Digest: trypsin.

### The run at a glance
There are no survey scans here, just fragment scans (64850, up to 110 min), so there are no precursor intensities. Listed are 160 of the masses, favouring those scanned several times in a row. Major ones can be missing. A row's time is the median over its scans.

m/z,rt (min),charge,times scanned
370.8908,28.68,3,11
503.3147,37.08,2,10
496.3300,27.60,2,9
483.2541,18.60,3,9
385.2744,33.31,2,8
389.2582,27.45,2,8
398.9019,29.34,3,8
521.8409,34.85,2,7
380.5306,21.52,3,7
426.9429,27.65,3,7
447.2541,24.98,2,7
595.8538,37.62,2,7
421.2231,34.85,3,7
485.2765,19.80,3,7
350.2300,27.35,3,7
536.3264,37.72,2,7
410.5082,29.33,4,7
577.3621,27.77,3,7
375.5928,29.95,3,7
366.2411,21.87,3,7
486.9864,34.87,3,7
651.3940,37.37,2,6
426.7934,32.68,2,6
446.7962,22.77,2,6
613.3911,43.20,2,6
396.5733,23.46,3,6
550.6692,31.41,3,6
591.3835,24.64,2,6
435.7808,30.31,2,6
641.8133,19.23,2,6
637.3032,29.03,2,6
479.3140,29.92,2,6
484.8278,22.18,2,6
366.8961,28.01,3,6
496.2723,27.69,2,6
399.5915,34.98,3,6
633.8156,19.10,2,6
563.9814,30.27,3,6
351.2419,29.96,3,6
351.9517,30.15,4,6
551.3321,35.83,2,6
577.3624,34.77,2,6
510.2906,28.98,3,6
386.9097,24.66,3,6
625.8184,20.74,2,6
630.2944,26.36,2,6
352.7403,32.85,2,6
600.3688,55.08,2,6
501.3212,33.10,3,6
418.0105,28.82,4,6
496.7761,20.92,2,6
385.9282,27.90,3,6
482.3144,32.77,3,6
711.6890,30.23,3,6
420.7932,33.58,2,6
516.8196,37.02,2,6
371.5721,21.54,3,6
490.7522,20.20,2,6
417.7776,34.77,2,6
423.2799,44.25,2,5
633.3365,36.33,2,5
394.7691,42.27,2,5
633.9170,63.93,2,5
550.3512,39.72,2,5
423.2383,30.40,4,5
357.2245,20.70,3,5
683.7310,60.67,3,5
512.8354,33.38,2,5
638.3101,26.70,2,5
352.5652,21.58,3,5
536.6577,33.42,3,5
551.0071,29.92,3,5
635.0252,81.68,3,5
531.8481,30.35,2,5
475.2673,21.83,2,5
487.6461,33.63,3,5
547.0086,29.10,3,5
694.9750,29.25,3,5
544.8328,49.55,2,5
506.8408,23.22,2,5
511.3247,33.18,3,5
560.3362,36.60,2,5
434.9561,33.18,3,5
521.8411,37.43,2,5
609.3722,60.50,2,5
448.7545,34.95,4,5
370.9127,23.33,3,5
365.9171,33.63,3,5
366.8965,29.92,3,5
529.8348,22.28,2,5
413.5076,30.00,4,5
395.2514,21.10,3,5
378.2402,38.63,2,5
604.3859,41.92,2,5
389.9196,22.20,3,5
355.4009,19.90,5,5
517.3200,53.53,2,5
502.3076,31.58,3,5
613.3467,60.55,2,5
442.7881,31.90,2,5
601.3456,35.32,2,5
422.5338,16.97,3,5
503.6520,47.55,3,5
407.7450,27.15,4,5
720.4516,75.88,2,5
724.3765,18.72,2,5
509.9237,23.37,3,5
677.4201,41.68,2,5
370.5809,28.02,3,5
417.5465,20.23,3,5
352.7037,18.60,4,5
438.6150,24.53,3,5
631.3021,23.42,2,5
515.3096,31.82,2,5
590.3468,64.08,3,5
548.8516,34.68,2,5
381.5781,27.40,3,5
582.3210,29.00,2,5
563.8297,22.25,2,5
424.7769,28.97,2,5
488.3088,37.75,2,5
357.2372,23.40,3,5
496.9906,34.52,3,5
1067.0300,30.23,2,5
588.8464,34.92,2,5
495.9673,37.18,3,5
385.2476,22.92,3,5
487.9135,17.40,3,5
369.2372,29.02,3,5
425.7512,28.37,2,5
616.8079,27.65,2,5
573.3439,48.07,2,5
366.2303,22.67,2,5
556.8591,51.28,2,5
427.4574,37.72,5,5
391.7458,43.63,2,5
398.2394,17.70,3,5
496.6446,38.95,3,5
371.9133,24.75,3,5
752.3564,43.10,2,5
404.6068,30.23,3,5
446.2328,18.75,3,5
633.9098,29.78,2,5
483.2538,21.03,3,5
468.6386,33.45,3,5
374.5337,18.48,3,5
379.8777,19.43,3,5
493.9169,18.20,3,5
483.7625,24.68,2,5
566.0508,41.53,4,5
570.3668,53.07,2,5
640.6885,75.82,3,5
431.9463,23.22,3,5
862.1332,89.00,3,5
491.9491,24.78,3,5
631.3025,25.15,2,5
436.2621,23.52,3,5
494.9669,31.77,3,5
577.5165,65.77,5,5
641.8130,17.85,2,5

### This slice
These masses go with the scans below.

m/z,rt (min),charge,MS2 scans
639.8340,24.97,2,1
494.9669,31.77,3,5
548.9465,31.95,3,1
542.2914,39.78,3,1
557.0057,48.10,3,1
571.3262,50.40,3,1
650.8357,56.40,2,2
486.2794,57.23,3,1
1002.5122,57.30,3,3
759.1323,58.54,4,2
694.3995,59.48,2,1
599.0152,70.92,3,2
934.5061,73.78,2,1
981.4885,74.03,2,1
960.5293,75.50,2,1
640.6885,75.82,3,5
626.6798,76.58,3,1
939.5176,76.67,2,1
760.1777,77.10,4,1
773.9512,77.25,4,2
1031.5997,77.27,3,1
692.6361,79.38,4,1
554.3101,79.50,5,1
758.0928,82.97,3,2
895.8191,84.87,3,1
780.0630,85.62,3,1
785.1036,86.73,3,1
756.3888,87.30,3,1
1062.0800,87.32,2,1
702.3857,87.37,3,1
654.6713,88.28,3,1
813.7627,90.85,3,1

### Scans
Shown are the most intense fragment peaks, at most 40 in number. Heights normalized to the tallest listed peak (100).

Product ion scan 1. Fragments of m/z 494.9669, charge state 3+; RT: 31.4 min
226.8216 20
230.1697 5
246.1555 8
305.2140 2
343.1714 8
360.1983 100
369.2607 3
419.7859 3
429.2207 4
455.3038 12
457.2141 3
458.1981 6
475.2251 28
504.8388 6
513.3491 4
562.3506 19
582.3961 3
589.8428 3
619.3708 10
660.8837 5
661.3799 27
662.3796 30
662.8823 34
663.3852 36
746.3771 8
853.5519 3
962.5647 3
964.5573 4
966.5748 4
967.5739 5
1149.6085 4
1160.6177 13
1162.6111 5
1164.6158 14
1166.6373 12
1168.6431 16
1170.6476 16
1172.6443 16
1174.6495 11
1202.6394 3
Peak identities:
246.16 y2
305.21 tag ion
343.17 y3-NH3
360.20 y3
369.26 b1 2+
419.79 b2 2+
455.30 b3 2+
457.21 y4-H2O
458.20 y4-NH3
475.23 y4
504.84 b4 2+
562.35 b5 2+
619.37 b6 2+
746.38 y7
Possible sequences:
* (tmtpro)-K(tmtpro)TAVN(deam)NAR (0.99)

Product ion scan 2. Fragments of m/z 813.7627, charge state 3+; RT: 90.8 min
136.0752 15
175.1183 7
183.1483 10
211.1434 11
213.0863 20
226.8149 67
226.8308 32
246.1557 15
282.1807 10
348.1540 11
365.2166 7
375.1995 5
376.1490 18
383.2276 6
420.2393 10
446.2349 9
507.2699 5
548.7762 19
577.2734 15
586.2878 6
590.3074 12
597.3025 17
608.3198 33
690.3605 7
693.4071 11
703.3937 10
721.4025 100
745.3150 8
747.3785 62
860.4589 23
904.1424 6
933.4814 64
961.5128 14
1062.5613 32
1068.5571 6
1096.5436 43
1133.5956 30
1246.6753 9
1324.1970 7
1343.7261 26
Peak identities:
136.08 imm. Y
175.12 y1
183.15 int. LP-CO
211.14 int. LP
213.09 int. PD
246.16 y2
282.18 int. PLA
375.20 y3
376.15 int. PDY
383.23 int. PLAT
420.24 b1
446.23 y4
507.27 b2
577.27 y5
586.29 int. PDYPL
590.31 b3-H2O
608.32 b3
690.36 y6
693.41 a4
703.39 b4-H2O
721.40 b4
747.38 y7
860.46 y8
933.48 b6
961.51 y9
1062.56 y10
1096.54 b7
1133.60 y11
1246.68 y12
1343.73 y13
Possible sequences:
* (tmtpro)-DSTLPDYPLATTLGLMAEAR (0.99)

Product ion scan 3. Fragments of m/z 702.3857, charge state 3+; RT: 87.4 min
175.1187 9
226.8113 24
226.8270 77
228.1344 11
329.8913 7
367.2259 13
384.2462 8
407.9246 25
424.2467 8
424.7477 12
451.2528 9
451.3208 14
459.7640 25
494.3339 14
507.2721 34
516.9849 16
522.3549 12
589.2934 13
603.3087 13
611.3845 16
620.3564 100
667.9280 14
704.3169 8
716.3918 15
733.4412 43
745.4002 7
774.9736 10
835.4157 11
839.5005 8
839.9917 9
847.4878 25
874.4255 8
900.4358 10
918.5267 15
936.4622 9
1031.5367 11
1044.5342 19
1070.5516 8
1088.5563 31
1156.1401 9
Peak identities: nothing assigned
Possible sequences: unassigned

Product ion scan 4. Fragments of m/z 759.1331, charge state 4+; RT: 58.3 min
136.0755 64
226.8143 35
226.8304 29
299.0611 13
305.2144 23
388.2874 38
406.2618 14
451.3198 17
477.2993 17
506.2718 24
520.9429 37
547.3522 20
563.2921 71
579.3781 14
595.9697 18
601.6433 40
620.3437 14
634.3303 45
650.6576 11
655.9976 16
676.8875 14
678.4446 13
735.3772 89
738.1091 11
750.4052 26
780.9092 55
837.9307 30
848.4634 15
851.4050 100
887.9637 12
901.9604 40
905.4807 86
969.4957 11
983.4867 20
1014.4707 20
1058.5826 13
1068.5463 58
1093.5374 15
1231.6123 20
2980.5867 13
Peak identities:
136.08 imm. Y
305.21 tag ion
406.26 b1
477.30 b2
506.27 y4
547.35 int. NK(tmtpro)
563.29 y5
634.33 y6
735.38 y7
780.91 b9 2+
837.93 b10 2+
848.46 y8
851.41 b6
901.96 b11 2+
905.48 y9
983.49 b12 2+
1014.47 b7
1068.55 y10
1093.54 b14 2+
1231.61 y11
Possible sequences:
* (tmtpro)-TAS(fo)SGDYNK(tmtpro)NQYYGITAGPAYR (0.45)
* (tmtpro)-TASS(fo)GDYNK(tmtpro)NQYYGITAGPAYR (0.45)

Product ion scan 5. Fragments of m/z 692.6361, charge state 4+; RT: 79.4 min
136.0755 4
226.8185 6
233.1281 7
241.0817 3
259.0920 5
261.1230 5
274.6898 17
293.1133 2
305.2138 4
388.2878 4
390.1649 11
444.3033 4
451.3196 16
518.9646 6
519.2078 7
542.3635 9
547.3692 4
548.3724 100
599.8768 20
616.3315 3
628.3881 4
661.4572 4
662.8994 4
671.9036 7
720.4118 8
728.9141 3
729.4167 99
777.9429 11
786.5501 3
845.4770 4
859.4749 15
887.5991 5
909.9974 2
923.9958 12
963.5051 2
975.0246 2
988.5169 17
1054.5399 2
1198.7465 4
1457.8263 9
Peak identities:
136.08 imm. Y
233.13 int. PY-CO
241.08 int. EE-H2O
259.09 int. EE
261.12 int. PY
274.69 y2 2+
293.11 int. YE
305.21 tag ion
390.16 int. PYE
444.30 b5 2+
451.32 y1
519.21 int. PYEE
542.36 b7 2+
548.37 y2
599.88 b8 2+
628.39 b9 2+
661.46 y3
662.90 b10-H2O 2+
671.90 b10 2+
720.41 b11-H2O 2+
729.42 b11 2+
777.94 b12 2+
786.55 b4
859.47 b13 2+
887.60 b5
924.00 b14 2+
988.52 b15 2+
1198.75 b8
1457.83 b11
Possible sequences:
* (tmtpro)-RLVITPVDGSDPYEEMIPK(tmtpro) (0.99)

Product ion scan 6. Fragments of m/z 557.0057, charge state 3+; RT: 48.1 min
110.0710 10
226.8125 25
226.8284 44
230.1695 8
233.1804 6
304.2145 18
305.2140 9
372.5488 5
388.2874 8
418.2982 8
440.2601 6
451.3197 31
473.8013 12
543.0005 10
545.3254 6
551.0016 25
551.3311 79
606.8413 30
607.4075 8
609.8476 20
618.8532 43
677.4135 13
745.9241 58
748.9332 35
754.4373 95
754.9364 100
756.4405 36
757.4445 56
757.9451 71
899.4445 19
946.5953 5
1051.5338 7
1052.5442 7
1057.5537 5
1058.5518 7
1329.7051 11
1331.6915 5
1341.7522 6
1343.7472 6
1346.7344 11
Peak identities:
305.21 tag ion
440.26 b4 2+
451.32 y1
473.80 y5 2+
545.33 b6 2+
551.00 prec-H2O 3+
551.33 prec-NH3 3+
609.85 b7 2+
677.41 y3
946.60 y5
Possible sequences:
* (tmtpro)-FRDRLPEK(tmtpro) (0.75)

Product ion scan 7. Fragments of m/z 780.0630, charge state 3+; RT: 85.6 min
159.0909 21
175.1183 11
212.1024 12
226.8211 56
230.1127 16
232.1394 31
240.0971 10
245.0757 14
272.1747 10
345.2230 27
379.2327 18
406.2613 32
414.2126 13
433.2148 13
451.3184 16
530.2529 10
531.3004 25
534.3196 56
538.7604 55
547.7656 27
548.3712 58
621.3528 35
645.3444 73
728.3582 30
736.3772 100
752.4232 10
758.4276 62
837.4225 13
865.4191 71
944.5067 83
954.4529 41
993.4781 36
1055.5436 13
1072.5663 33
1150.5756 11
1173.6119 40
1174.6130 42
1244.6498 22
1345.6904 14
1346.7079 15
Peak identities:
159.09 imm. W
175.12 y1
212.10 int. QT-H2O
230.11 int. QT
232.14 y2
245.08 int. DE
345.22 y3
406.26 b1
414.21 int. WIN
531.30 y4
534.32 b2
621.35 b3
645.34 y5
736.38 b4
758.43 y6
837.42 a5
865.42 b5
944.51 y7
993.48 b6
1055.54 y8-NH3
1072.57 y8
1173.61 y9
1174.61 y9 13C
1244.65 y10
1345.69 y11
Possible sequences:
* (tmtpro)-TQSDEQTATQWINWLGR (0.99)

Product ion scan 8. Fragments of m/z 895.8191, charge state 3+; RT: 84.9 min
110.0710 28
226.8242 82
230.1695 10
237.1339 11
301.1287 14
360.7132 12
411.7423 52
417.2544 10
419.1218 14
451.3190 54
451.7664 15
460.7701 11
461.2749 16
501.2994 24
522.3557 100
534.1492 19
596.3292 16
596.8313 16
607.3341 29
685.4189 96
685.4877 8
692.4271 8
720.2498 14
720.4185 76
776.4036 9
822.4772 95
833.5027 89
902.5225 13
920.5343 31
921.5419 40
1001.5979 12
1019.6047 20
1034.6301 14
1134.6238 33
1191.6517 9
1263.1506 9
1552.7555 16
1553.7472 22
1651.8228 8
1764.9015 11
Peak identities:
110.07 imm. H
237.13 int. VH
301.13 int. HY
411.74 y4 2+
419.12 int. DGMD
451.32 y1
461.27 y5 2+
522.36 y2
607.33 b3
685.42 y3
692.43 a4
720.42 b4
776.40 y11 2+
822.48 y4
833.50 b5
902.52 b6-H2O
920.53 b6
921.54 y5
1001.60 b7-H2O
1019.60 b7
1034.63 y6
1134.62 b8
1191.65 b9
1552.76 b12
1553.75 b12 13C
1651.82 b13
1764.90 b14
Possible sequences:
* (tmtpro)-TNSLISVDGMDDVLVHYAK(tmtpro) (0.99)

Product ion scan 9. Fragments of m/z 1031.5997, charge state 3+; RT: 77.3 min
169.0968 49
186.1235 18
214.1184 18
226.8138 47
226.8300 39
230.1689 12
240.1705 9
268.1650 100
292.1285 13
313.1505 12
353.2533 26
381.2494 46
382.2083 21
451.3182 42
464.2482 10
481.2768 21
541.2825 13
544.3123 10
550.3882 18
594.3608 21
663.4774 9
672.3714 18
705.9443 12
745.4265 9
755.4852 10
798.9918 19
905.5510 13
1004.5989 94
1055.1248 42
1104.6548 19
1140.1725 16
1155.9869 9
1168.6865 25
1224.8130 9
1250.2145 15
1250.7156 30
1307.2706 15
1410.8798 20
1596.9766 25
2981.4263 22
Peak identities:
169.10 int. PA
186.12 a2
214.12 b2
268.17 int. VPA
292.13 int. YGA
313.15 int. PTN
381.25 int. PAVI
382.21 b4
451.32 y1
464.25 b5-NH3
481.28 b5
544.31 int. PAVIY
550.39 y2
594.36 b6
663.48 y3
705.94 y7 2+
755.49 y8 2+
798.99 y9 2+
905.55 y11 2+
1004.60 y13 2+
1055.12 y14 2+
1104.65 y15 2+
1140.17 y16 2+
1168.69 y17 2+
1224.81 y5
1250.21 y18 2+
1250.72 y18 2+ 13C
1410.88 y7
1596.98 y9
Possible sequences:
* NVPAVIYGAVTPTNVSVGEK(tmtpro)EIVK(tmtpro) (0.99)

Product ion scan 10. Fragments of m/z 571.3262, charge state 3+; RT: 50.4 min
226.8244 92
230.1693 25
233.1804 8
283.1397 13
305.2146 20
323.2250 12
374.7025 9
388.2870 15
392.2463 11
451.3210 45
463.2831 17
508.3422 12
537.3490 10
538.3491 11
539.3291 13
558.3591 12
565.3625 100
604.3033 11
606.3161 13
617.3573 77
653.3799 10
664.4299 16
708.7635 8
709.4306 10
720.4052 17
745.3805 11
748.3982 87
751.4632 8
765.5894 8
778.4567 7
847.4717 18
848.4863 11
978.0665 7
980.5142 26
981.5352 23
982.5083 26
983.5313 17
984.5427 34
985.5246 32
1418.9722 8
Peak identities:
305.21 tag ion
392.25 b1
451.32 y1
463.28 b2
565.36 y2
617.36 b4
664.43 y3
720.41 a5
748.40 b5
751.46 y4
847.47 b6
848.49 y5-NH3
Possible sequences:
* (tmtpro)-SAPGMVNSVNK(tmtpro) (0.99)

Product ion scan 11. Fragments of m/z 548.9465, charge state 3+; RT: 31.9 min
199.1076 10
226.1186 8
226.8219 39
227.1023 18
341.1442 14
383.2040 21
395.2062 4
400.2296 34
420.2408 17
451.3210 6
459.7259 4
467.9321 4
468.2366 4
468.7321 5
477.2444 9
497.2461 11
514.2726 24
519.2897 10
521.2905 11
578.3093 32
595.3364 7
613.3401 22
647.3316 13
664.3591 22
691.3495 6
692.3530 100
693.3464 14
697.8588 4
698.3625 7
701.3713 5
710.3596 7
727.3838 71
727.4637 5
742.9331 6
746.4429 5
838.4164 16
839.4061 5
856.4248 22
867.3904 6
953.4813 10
Peak identities:
199.11 int. PE-CO
226.12 int. PQ
227.10 int. PE
341.14 int. NPE
383.20 y3-NH3
400.23 y3
420.24 b1
468.24 y8-H2O 2+
468.73 y8-NH3 2+
477.24 y8 2+
497.25 y4-NH3
514.27 y4
521.29 b2
578.31 b3
613.34 y5
664.36 a4
692.35 b4
710.36 y6-NH3
727.38 y6
838.42 y7-H2O
839.41 y7-NH3
856.42 y7
953.48 y8
Possible sequences:
* (tmtpro)-DTGNPENVNPQR (0.99)

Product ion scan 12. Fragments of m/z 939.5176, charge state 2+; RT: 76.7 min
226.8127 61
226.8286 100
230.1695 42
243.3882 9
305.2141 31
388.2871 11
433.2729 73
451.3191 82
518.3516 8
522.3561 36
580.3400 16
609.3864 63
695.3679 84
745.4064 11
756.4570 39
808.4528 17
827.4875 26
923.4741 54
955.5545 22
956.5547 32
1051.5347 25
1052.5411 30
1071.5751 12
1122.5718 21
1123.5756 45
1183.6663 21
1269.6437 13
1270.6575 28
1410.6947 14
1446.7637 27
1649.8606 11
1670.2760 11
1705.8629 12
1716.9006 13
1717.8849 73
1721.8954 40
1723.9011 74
Peak identities:
305.21 tag ion
433.27 b1
451.32 y1
522.36 y2
580.34 b2
609.39 y3
695.37 b3
756.46 y4
808.45 b4
827.49 y5
923.47 b5
955.55 y6
1051.53 b6
1052.54 b6 13C
1122.57 b7
1183.67 y8
1269.64 b8
1410.69 b10-NH3
Possible sequences:
* (tmtpro)-QFDLDQAFSAK(tmtpro) (0.99)

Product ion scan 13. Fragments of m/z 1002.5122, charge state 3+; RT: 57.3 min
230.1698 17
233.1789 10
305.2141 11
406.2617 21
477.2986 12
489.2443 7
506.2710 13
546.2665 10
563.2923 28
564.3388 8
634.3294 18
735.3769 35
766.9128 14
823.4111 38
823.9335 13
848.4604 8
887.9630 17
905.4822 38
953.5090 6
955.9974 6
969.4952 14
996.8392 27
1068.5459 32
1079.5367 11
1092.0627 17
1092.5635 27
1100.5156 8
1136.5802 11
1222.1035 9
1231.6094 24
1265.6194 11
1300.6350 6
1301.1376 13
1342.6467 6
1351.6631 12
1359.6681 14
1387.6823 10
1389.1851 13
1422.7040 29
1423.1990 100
Peak identities:
305.21 tag ion
406.26 b1
477.30 b2
489.24 y4-NH3
506.27 y4
546.27 y5-NH3
563.29 y5
634.33 y6
735.38 y7
766.91 b9 2+
823.41 b6
823.93 b10 2+
848.46 y8
887.96 b11 2+
905.48 y9
953.51 y14 2+
969.50 b12 2+
996.84 prec-NH3 3+
1068.55 y10
1079.54 b14 2+
1092.06 y16 2+
1092.56 y16 2+ 13C
1100.52 b8
1231.61 y11
1300.64 y21 2+
1301.14 y21 2+ 13C
1342.65 y12-NH3
1359.67 y12
Possible sequences:
* (tmtpro)-TASSGDYNK(tmtpro)NQYYGITAGPAYR (0.99)

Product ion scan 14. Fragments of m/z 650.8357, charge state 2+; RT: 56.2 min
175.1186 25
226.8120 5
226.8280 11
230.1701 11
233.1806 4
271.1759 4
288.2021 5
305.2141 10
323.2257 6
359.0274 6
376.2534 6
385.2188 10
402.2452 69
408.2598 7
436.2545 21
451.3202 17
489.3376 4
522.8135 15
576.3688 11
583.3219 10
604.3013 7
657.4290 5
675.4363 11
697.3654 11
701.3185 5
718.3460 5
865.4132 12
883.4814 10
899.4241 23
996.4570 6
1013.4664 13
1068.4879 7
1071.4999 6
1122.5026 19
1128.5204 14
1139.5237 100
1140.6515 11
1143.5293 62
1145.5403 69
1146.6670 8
Peak identities:
175.12 y1
271.18 y2-NH3
288.20 y2
305.21 tag ion
385.22 y3-NH3
402.25 y3
408.26 a1
436.25 b1
583.32 b2
604.30 y5
697.37 b3
701.32 y6-NH3
718.35 y6
865.41 y7
899.42 b5
1013.47 b6
Possible sequences:
* (tmtpro)-MFNSDNLR (0.99)

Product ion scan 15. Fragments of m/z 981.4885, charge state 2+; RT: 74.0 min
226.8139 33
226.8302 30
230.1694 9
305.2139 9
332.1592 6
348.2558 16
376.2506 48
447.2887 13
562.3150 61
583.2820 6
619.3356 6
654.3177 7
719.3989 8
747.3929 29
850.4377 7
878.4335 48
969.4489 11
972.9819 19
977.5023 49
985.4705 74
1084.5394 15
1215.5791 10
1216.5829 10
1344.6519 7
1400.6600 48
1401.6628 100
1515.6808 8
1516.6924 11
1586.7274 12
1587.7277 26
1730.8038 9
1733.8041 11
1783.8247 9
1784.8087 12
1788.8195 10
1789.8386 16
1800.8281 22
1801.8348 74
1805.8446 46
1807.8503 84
Peak identities:
305.21 tag ion
332.16 y3-NH3
348.26 a1
376.25 b1
447.29 b2
562.32 b3
583.28 y5
619.34 b4
654.32 y6
719.40 a5
747.39 b5
850.44 a6
878.43 b6
972.98 prec-NH3 2+
977.50 b7
985.47 y9
1084.54 y10
1215.58 y11
1216.58 y11 13C
1400.66 y13
1515.68 y14
1516.69 y14 13C
1586.73 y15
Possible sequences:
* (tmtpro)-AADGQMVPFSAFSSSR (0.99)

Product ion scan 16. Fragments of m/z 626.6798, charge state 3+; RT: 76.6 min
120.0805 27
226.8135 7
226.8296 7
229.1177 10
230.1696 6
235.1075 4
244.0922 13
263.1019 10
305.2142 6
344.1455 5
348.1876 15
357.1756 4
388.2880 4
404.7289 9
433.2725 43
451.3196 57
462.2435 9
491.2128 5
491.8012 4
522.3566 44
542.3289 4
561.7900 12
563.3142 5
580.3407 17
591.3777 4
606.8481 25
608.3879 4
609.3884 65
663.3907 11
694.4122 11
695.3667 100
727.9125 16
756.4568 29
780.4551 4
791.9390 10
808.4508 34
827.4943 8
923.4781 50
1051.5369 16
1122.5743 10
Same neutral mass as scan 12, at another charge and at about the same time. The peaks in common include scan 12's b5, b6, b7, y1, y2, y3, y4 and y5.
Peak identities:
120.08 imm. F
229.12 int. DL
235.11 int. FS
244.09 int. DQ
263.10 int. FD
305.21 tag ion
344.15 int. DLD
357.18 int. LDQ
433.27 b1
451.32 y1
491.21 int. FDLD
522.36 y2
563.31 b2-NH3
580.34 b2
591.38 y3-H2O
609.39 y3
695.37 b3
756.46 y4
780.46 a4
808.45 b4
827.49 y5
923.48 b5
1051.54 b6
1122.57 b7
Possible sequences:
* (tmtpro)-QFDLDQAFSAK(tmtpro) (0.99)

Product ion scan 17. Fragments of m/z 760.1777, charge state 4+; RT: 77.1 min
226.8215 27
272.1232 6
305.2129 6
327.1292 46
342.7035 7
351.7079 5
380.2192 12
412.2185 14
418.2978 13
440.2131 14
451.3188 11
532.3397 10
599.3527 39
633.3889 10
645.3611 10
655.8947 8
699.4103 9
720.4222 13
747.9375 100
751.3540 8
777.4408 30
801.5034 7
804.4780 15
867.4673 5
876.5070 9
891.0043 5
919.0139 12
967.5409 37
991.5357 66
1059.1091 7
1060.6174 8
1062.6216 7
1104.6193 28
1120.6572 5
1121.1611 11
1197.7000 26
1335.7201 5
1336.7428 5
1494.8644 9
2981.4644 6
Peak identities:
272.12 int. GVD
305.21 tag ion
327.13 int. PGGD
418.30 b1
440.21 int. PGGDL
532.34 b2
599.35 y8 2+
633.39 b3
645.36 y16 3+
655.89 y9 2+
699.41 y10 2+
720.42 b4
747.94 y11 2+
777.44 b5
801.50 y4
804.48 y12 2+
876.51 b6
919.01 y15 2+
967.54 y16 2+
991.54 b7
1104.62 b8
1197.70 y8
1494.86 y11
Possible sequences:
* (tmtpro)-LNTSGVDLPGGDLPSLPGIEHGK(tmtpro)R (0.99)

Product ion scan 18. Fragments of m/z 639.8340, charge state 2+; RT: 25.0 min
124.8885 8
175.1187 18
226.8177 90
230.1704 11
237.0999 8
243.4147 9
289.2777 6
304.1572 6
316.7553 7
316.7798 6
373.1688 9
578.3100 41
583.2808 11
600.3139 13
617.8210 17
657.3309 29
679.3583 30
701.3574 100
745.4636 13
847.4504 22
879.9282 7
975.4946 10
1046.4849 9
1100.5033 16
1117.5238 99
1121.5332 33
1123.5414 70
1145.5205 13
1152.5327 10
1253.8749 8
Peak identities:
175.12 y1
304.16 y2
578.31 b3
583.28 y5-NH3
600.31 y5
679.36 b4
701.36 y6
847.45 b6
975.49 b7
Possible sequences:
* (tmtpro)-TGDTPAQER (0.99)

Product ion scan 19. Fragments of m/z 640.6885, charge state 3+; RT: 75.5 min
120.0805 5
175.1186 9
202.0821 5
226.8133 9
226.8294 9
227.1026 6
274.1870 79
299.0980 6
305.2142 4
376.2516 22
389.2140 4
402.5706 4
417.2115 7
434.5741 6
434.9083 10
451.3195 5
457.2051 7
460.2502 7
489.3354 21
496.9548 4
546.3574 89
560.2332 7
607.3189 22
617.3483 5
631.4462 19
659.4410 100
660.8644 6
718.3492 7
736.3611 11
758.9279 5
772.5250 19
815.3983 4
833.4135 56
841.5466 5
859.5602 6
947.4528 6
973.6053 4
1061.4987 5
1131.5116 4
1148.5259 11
Peak identities:
120.08 imm. F
175.12 y1
202.08 int. SN
227.10 int. PE
274.19 y2
305.21 tag ion
376.25 b1
389.21 y3
417.21 y7 2+
460.25 y4
489.34 b2
546.36 b3
560.23 int. PEFAD
607.32 y5
631.45 a4
659.44 b4
718.35 y6-H2O
736.36 y6
772.53 b5
815.40 y7-H2O
833.41 y7
841.55 b6-H2O
859.56 b6
947.45 y8
973.61 b7
1061.50 y9
1131.51 y10-NH3
1148.53 y10
Possible sequences:
* (tmtpro)-AIGIISNNPEFADVR (0.99)

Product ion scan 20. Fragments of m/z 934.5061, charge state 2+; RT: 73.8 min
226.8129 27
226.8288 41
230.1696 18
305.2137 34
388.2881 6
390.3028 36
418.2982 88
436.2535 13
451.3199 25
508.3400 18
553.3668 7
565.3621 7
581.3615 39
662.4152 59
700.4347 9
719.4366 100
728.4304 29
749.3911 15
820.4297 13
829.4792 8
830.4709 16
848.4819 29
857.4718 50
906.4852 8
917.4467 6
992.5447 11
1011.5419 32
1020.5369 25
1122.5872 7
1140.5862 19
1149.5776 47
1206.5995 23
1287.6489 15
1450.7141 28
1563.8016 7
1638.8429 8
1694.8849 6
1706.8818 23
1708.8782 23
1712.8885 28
Peak identities:
305.21 tag ion
390.30 a1
418.30 b1
451.32 y1
508.34 y2
553.37 a2
565.36 y3
581.36 b2
662.42 y4
700.43 a3
719.44 y5
728.43 b3
829.48 a4
830.47 y6-H2O
848.48 y6
857.47 b4
992.54 a5
1011.54 y7
1020.54 b5
1140.59 y8
1149.58 b6
1206.60 b7
1287.65 y9
1450.71 y10
Possible sequences:
* (tmtpro)-IYFEYEGPGGK(tmtpro) (0.99)

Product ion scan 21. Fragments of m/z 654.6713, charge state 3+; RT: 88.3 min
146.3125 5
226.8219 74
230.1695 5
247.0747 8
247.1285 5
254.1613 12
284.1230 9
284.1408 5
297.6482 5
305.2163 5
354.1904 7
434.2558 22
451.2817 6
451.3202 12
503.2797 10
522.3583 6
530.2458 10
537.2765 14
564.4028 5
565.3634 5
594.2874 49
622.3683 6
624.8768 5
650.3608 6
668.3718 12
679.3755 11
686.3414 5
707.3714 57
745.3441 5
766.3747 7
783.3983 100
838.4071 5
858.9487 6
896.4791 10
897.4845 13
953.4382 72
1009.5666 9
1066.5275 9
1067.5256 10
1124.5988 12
Peak identities:
247.07 int. MD
247.13 y2
254.16 int. PR
284.12 int. PGE
305.22 tag ion
434.26 b1
530.25 y5
537.28 int. PRPGE
594.29 b2
650.36 int. PRPGEL
679.38 a3
686.34 y6
707.37 b3
766.37 y7-NH3
783.40 y7
838.41 b4
896.48 y8
953.44 b5
1009.57 y9
1066.53 b6
1067.53 b6 13C
1124.60 y10
Possible sequences:
* (tmtpro)-EC(cam)LMDLLPRPGELD (0.99)

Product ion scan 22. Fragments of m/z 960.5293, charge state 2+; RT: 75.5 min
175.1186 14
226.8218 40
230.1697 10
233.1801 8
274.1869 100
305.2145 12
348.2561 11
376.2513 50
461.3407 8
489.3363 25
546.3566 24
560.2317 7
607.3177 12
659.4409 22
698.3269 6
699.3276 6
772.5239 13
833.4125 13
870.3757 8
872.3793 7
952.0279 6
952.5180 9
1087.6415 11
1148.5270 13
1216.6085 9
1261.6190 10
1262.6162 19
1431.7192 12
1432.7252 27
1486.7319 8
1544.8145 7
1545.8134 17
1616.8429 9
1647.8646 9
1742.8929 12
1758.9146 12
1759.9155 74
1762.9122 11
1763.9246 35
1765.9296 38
Same neutral mass as scan 19, at another charge and at about the same time. Shared peaks include that scan's b3, b4, b5, y1, y2, y5, y7 and y10.
Peak identities:
175.12 y1
274.19 y2
305.21 tag ion
348.26 a1
376.25 b1
461.34 a2
489.34 b2
546.36 b3
560.23 int. PEFAD
607.32 y5
659.44 b4
772.52 b5
833.41 y7
1087.64 b8
1148.53 y10
1261.62 y11
1431.72 y13
1544.81 y14
Possible sequences:
* (tmtpro)-AIGIISNNPEFADVR (0.99)

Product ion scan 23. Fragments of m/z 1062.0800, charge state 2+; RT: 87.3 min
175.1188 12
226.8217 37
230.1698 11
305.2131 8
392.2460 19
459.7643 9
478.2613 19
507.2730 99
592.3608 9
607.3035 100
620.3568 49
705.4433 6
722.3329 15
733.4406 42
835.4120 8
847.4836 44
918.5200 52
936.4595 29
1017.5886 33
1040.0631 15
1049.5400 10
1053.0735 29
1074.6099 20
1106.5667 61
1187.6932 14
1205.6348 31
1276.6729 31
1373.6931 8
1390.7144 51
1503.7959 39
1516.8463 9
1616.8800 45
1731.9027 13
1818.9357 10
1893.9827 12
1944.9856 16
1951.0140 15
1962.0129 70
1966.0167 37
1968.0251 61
Peak identities:
175.12 y1
305.21 tag ion
392.25 b1
478.26 y4
507.27 b2
592.36 a3
607.30 y5
620.36 b3
705.44 a4
722.33 y6
733.44 b4
835.41 y7
847.48 b5
918.52 b6
936.46 y8
1017.59 b7
1049.54 y9
1053.07 prec-H2O 2+
1074.61 b8
1106.57 y10
1187.69 b9
1205.63 y11
1276.67 y12
1373.69 y13-NH3
1390.71 y13
1503.80 y14
1516.85 b12
1616.88 y15
1731.90 y16
Possible sequences:
* (tmtpro)-SDILNAVGITLDETTTR (0.99)

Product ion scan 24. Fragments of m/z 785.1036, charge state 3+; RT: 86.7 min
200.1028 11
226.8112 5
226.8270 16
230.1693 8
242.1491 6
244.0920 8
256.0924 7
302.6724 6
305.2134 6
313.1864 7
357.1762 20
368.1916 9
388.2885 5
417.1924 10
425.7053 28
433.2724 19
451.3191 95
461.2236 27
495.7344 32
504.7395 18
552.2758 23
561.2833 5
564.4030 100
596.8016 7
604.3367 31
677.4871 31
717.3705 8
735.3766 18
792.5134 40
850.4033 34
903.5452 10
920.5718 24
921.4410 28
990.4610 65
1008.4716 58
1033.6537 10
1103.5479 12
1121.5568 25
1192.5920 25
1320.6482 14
Peak identities:
200.10 int. AQ
242.15 int. QL
244.09 int. QD
305.21 tag ion
313.19 int. IAQ
357.18 int. LQD
433.27 b1
451.32 y1
564.40 y2
604.34 b3
677.49 y3
717.37 b4-H2O
735.38 b4
792.51 y4
850.40 b5
903.55 y5-NH3
920.57 y5
921.44 b6
990.46 b7-H2O
1008.47 b7
1033.65 y6
1103.55 b8-H2O
1121.56 b8
1192.59 b9
1320.65 b10
Possible sequences:
* (tmtpro)-QGNMDASIAQLQDILK(tmtpro) (0.99)

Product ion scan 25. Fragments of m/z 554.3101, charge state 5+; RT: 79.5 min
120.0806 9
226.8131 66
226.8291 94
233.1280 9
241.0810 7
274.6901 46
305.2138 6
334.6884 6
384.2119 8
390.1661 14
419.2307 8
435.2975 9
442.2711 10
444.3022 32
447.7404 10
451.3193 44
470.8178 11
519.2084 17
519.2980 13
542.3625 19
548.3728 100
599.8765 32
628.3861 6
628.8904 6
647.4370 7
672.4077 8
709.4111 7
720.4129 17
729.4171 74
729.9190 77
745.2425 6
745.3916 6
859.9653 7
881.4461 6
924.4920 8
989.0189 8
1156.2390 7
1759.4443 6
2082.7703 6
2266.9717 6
The same neutral mass as scan 5, at another charge and at about the same time. Shared peaks include that scan's b5 2+, b7 2+, b8 2+, b9 2+, b11 2+, y1, y2 and y2 2+.
Peak identities:
274.69 y2 2+
305.21 tag ion
390.17 int. PYE
435.30 b5-H2O 2+
444.30 b5 2+
451.32 y1
519.21 int. PYEE
542.36 b7 2+
548.37 y2
599.88 b8 2+
628.39 b9 2+
628.89 b9 2+ 13C
720.41 b11-H2O 2+
729.42 b11 2+
729.92 b11 2+ 13C
Possible sequences:
* (tmtpro)-RLVITPVDGSDPYEEMIPK(tmtpro) (0.90)

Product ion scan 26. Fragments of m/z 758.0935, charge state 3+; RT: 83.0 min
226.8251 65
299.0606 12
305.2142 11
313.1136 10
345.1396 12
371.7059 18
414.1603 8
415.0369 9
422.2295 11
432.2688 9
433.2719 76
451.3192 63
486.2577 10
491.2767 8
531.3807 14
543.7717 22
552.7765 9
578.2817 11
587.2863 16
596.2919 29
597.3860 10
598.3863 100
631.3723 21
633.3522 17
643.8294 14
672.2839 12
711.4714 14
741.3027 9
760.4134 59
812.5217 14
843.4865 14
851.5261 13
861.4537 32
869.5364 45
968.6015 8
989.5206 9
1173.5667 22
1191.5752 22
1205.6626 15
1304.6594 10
Peak identities:
305.21 tag ion
345.14 int. TQD
433.27 b1
451.32 y1
598.39 y2
631.37 b3
672.28 int. PTETQD
711.47 y3
760.41 b4
812.52 y4
851.53 y5-H2O
861.45 b5
869.54 y5
968.60 y6
989.52 b6
1173.57 b8-H2O
1191.58 b8
1304.66 b9
Possible sequences:
* (tmtpro)-QPTETQDSLVGTLFK(tmtpro) (0.99)

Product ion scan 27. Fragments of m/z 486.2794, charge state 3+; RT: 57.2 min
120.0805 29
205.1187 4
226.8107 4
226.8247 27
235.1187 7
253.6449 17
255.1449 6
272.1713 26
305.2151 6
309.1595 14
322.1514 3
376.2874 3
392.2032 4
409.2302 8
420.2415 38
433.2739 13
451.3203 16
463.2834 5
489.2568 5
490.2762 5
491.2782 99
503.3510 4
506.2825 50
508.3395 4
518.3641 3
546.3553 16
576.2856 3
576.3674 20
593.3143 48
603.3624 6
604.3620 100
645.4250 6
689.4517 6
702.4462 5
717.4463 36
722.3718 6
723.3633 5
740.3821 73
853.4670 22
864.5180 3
Peak identities:
120.08 imm. F
205.12 y3 2+
235.12 int. PH
253.64 y4 2+
255.14 y2-NH3
272.17 y2
305.22 tag ion
322.15 int. SPH
392.20 y3-NH3
409.23 y3
420.24 b1
463.28 a2
489.26 y4-NH3
491.28 b2
506.28 y4
576.29 y5-NH3
576.37 a3
593.31 y5
604.36 b3
689.45 a4
717.45 b4
722.37 y6-H2O
723.36 y6-NH3
740.38 y6
853.47 y7
864.52 b5
Possible sequences:
* (tmtpro)-N(deam)AIIFSPHPR (0.99)

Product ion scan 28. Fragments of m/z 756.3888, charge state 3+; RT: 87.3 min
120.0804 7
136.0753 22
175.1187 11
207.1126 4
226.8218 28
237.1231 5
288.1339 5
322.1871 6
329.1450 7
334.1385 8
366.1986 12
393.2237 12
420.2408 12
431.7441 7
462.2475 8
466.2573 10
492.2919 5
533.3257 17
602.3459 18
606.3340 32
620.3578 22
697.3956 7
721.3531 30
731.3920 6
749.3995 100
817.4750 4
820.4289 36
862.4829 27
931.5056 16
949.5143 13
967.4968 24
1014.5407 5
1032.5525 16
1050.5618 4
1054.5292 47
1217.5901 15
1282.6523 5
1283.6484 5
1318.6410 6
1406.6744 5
Peak identities:
120.08 imm. F
136.08 imm. Y
175.12 y1
322.19 y2
329.15 int. VDN
393.22 y3
420.24 b1
492.29 y4
533.33 b2
602.35 b3-H2O
606.33 y5
620.36 b3
731.39 b4-H2O
749.40 b4
820.43 y7
862.48 b5
931.51 b6-H2O
949.51 b6
967.50 y8
1032.55 b7-H2O
1050.56 b7
1054.53 y9
1217.59 y10
1282.65 b9-H2O
1283.65 b9-H2O 13C
1318.64 y11
Possible sequences:
* (tmtpro)-DLSELSTYSFVDNVAFR (0.99)

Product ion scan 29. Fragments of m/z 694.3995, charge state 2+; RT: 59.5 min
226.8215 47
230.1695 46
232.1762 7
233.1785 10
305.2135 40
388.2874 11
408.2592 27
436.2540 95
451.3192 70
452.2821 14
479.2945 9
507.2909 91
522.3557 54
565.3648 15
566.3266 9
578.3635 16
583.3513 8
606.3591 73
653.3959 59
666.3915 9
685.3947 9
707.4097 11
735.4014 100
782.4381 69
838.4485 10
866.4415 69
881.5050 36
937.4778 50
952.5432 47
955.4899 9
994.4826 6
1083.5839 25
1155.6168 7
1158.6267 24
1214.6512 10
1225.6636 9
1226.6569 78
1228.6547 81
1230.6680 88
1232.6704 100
Peak identities:
305.21 tag ion
408.26 a1
436.25 b1
451.32 y1
479.29 a2
507.29 b2
522.36 y2
578.36 a3
606.36 b3
653.40 y3
685.39 prec-H2O 2+
707.41 a4
735.40 b4
782.44 y4
838.45 a5
866.44 b5
881.51 y5
937.48 b6
952.54 y6
Possible sequences:
* (tmtpro)-MAVEMAK(tmtpro) (0.99)

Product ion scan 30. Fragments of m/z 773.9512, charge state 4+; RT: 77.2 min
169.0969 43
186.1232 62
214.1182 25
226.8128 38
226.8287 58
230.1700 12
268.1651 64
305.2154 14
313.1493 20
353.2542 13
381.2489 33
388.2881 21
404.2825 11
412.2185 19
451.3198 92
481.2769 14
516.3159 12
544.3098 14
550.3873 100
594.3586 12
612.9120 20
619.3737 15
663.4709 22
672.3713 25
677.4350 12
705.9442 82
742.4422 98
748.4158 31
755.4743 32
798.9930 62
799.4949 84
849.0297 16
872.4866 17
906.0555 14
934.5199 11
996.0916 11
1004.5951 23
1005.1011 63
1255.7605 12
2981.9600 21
Same neutral mass as scan 9, at another charge and at about the same time. The peaks in common include scan 9's b6, y1, y2, y3, y7 2+, y8 2+, y9 2+ and y13 2+.
Peak identities:
169.10 int. PA
186.12 a2
214.12 b2
268.17 int. VPA
305.22 tag ion
313.15 int. PTN
381.25 int. PAVI
412.22 int. PTNV
451.32 y1
481.28 b5
544.31 int. PAVIY
550.39 y2
594.36 b6
612.91 y5 2+
619.37 int. GEK(tmtpro)
663.47 y3
677.44 y6 2+
705.94 y7 2+
748.42 int. GEK(tmtpro)E
755.47 y8 2+
798.99 y9 2+
799.49 y9 2+ 13C
996.09 y13-NH3 2+
1004.60 y13 2+
Possible sequences:
* NVPAVIYGAVTPTNVSVGEK(tmtpro)EIVK(tmtpro) (0.99)

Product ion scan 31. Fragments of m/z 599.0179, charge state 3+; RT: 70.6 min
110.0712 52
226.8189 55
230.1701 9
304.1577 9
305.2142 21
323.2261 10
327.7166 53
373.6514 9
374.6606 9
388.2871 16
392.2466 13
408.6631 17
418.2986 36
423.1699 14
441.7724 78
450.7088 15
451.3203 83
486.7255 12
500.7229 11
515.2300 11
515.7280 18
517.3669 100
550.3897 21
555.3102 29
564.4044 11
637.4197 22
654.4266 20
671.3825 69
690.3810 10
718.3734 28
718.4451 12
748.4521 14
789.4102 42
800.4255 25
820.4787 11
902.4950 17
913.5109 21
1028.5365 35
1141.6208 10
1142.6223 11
Peak identities:
110.07 imm. H
305.21 tag ion
327.72 b3 2+
418.30 b1
441.77 b5 2+
517.37 b2
654.43 b3
671.38 y6
800.43 y7
913.51 y8
1028.54 y9
1141.62 y10
1142.62 y10 13C
Possible sequences:
* (tmtpro)-IVHIDIEPTQIGR (0.99)

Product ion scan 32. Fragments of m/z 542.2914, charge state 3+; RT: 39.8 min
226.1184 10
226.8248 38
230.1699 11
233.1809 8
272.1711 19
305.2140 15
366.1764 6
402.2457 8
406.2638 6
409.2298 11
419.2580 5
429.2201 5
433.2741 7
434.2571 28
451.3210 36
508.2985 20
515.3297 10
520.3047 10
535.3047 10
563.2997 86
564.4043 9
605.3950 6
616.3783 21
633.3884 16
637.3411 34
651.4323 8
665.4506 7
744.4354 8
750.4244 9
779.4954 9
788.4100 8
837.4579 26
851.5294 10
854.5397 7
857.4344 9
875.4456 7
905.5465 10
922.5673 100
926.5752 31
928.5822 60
Peak identities:
272.17 y2
305.21 tag ion
366.18 int. EVH
406.26 a1
409.23 y3
434.26 b1
508.30 y4
535.30 a2
563.30 b2
637.34 y5
750.42 y6
788.41 b4
837.46 y7
857.43 b5-H2O
875.45 b5
Possible sequences:
* (tmtpro)-EEPQSIEVHPR (0.99)

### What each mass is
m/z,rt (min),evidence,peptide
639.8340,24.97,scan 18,(tmtpro)-TGDTPAQER
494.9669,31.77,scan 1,(tmtpro)-K(tmtpro)TAVN(deam)NAR
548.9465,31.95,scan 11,(tmtpro)-DTGNPENVNPQR
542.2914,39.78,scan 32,(tmtpro)-EEPQSIEVHPR
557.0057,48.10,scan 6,(tmtpro)-FRDRLPEK(tmtpro) (uncertain)
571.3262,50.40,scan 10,(tmtpro)-SAPGMVNSVNK(tmtpro)
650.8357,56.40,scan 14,(tmtpro)-MFNSDNLR
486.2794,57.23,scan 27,(tmtpro)-N(deam)AIIFSPHPR
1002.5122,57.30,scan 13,(tmtpro)-TASSGDYNK(tmtpro)NQYYGITAGPAYR
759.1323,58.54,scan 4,(tmtpro)-TAS(fo)SGDYNK(tmtpro)NQYYGITAGPAYR (site uncertain)
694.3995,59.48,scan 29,(tmtpro)-MAVEMAK(tmtpro)
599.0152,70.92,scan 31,(tmtpro)-IVHIDIEPTQIGR
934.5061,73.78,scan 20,(tmtpro)-IYFEYEGPGGK(tmtpro)
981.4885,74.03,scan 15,(tmtpro)-AADGQMVPFSAFSSSR
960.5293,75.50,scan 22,(tmtpro)-AIGIISNNPEFADVR
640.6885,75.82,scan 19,(tmtpro)-AIGIISNNPEFADVR
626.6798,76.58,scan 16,(tmtpro)-QFDLDQAFSAK(tmtpro)
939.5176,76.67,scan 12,(tmtpro)-QFDLDQAFSAK(tmtpro)
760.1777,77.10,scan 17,(tmtpro)-LNTSGVDLPGGDLPSLPGIEHGK(tmtpro)R
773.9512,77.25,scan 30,NVPAVIYGAVTPTNVSVGEK(tmtpro)EIVK(tmtpro)
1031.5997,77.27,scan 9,NVPAVIYGAVTPTNVSVGEK(tmtpro)EIVK(tmtpro)
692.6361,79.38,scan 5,(tmtpro)-RLVITPVDGSDPYEEMIPK(tmtpro)
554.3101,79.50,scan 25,(tmtpro)-RLVITPVDGSDPYEEMIPK(tmtpro)
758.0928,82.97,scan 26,(tmtpro)-QPTETQDSLVGTLFK(tmtpro)
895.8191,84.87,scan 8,(tmtpro)-TNSLISVDGMDDVLVHYAK(tmtpro)
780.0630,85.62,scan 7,(tmtpro)-TQSDEQTATQWINWLGR
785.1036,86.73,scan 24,(tmtpro)-QGNMDASIAQLQDILK(tmtpro)
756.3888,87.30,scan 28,(tmtpro)-DLSELSTYSFVDNVAFR
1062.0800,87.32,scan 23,(tmtpro)-SDILNAVGITLDETTTR
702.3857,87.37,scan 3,unassigned
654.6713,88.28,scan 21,(tmtpro)-EC(cam)LMDLLPRPGELD
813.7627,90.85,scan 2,(tmtpro)-DSTLPDYPLATTLGLMAEAR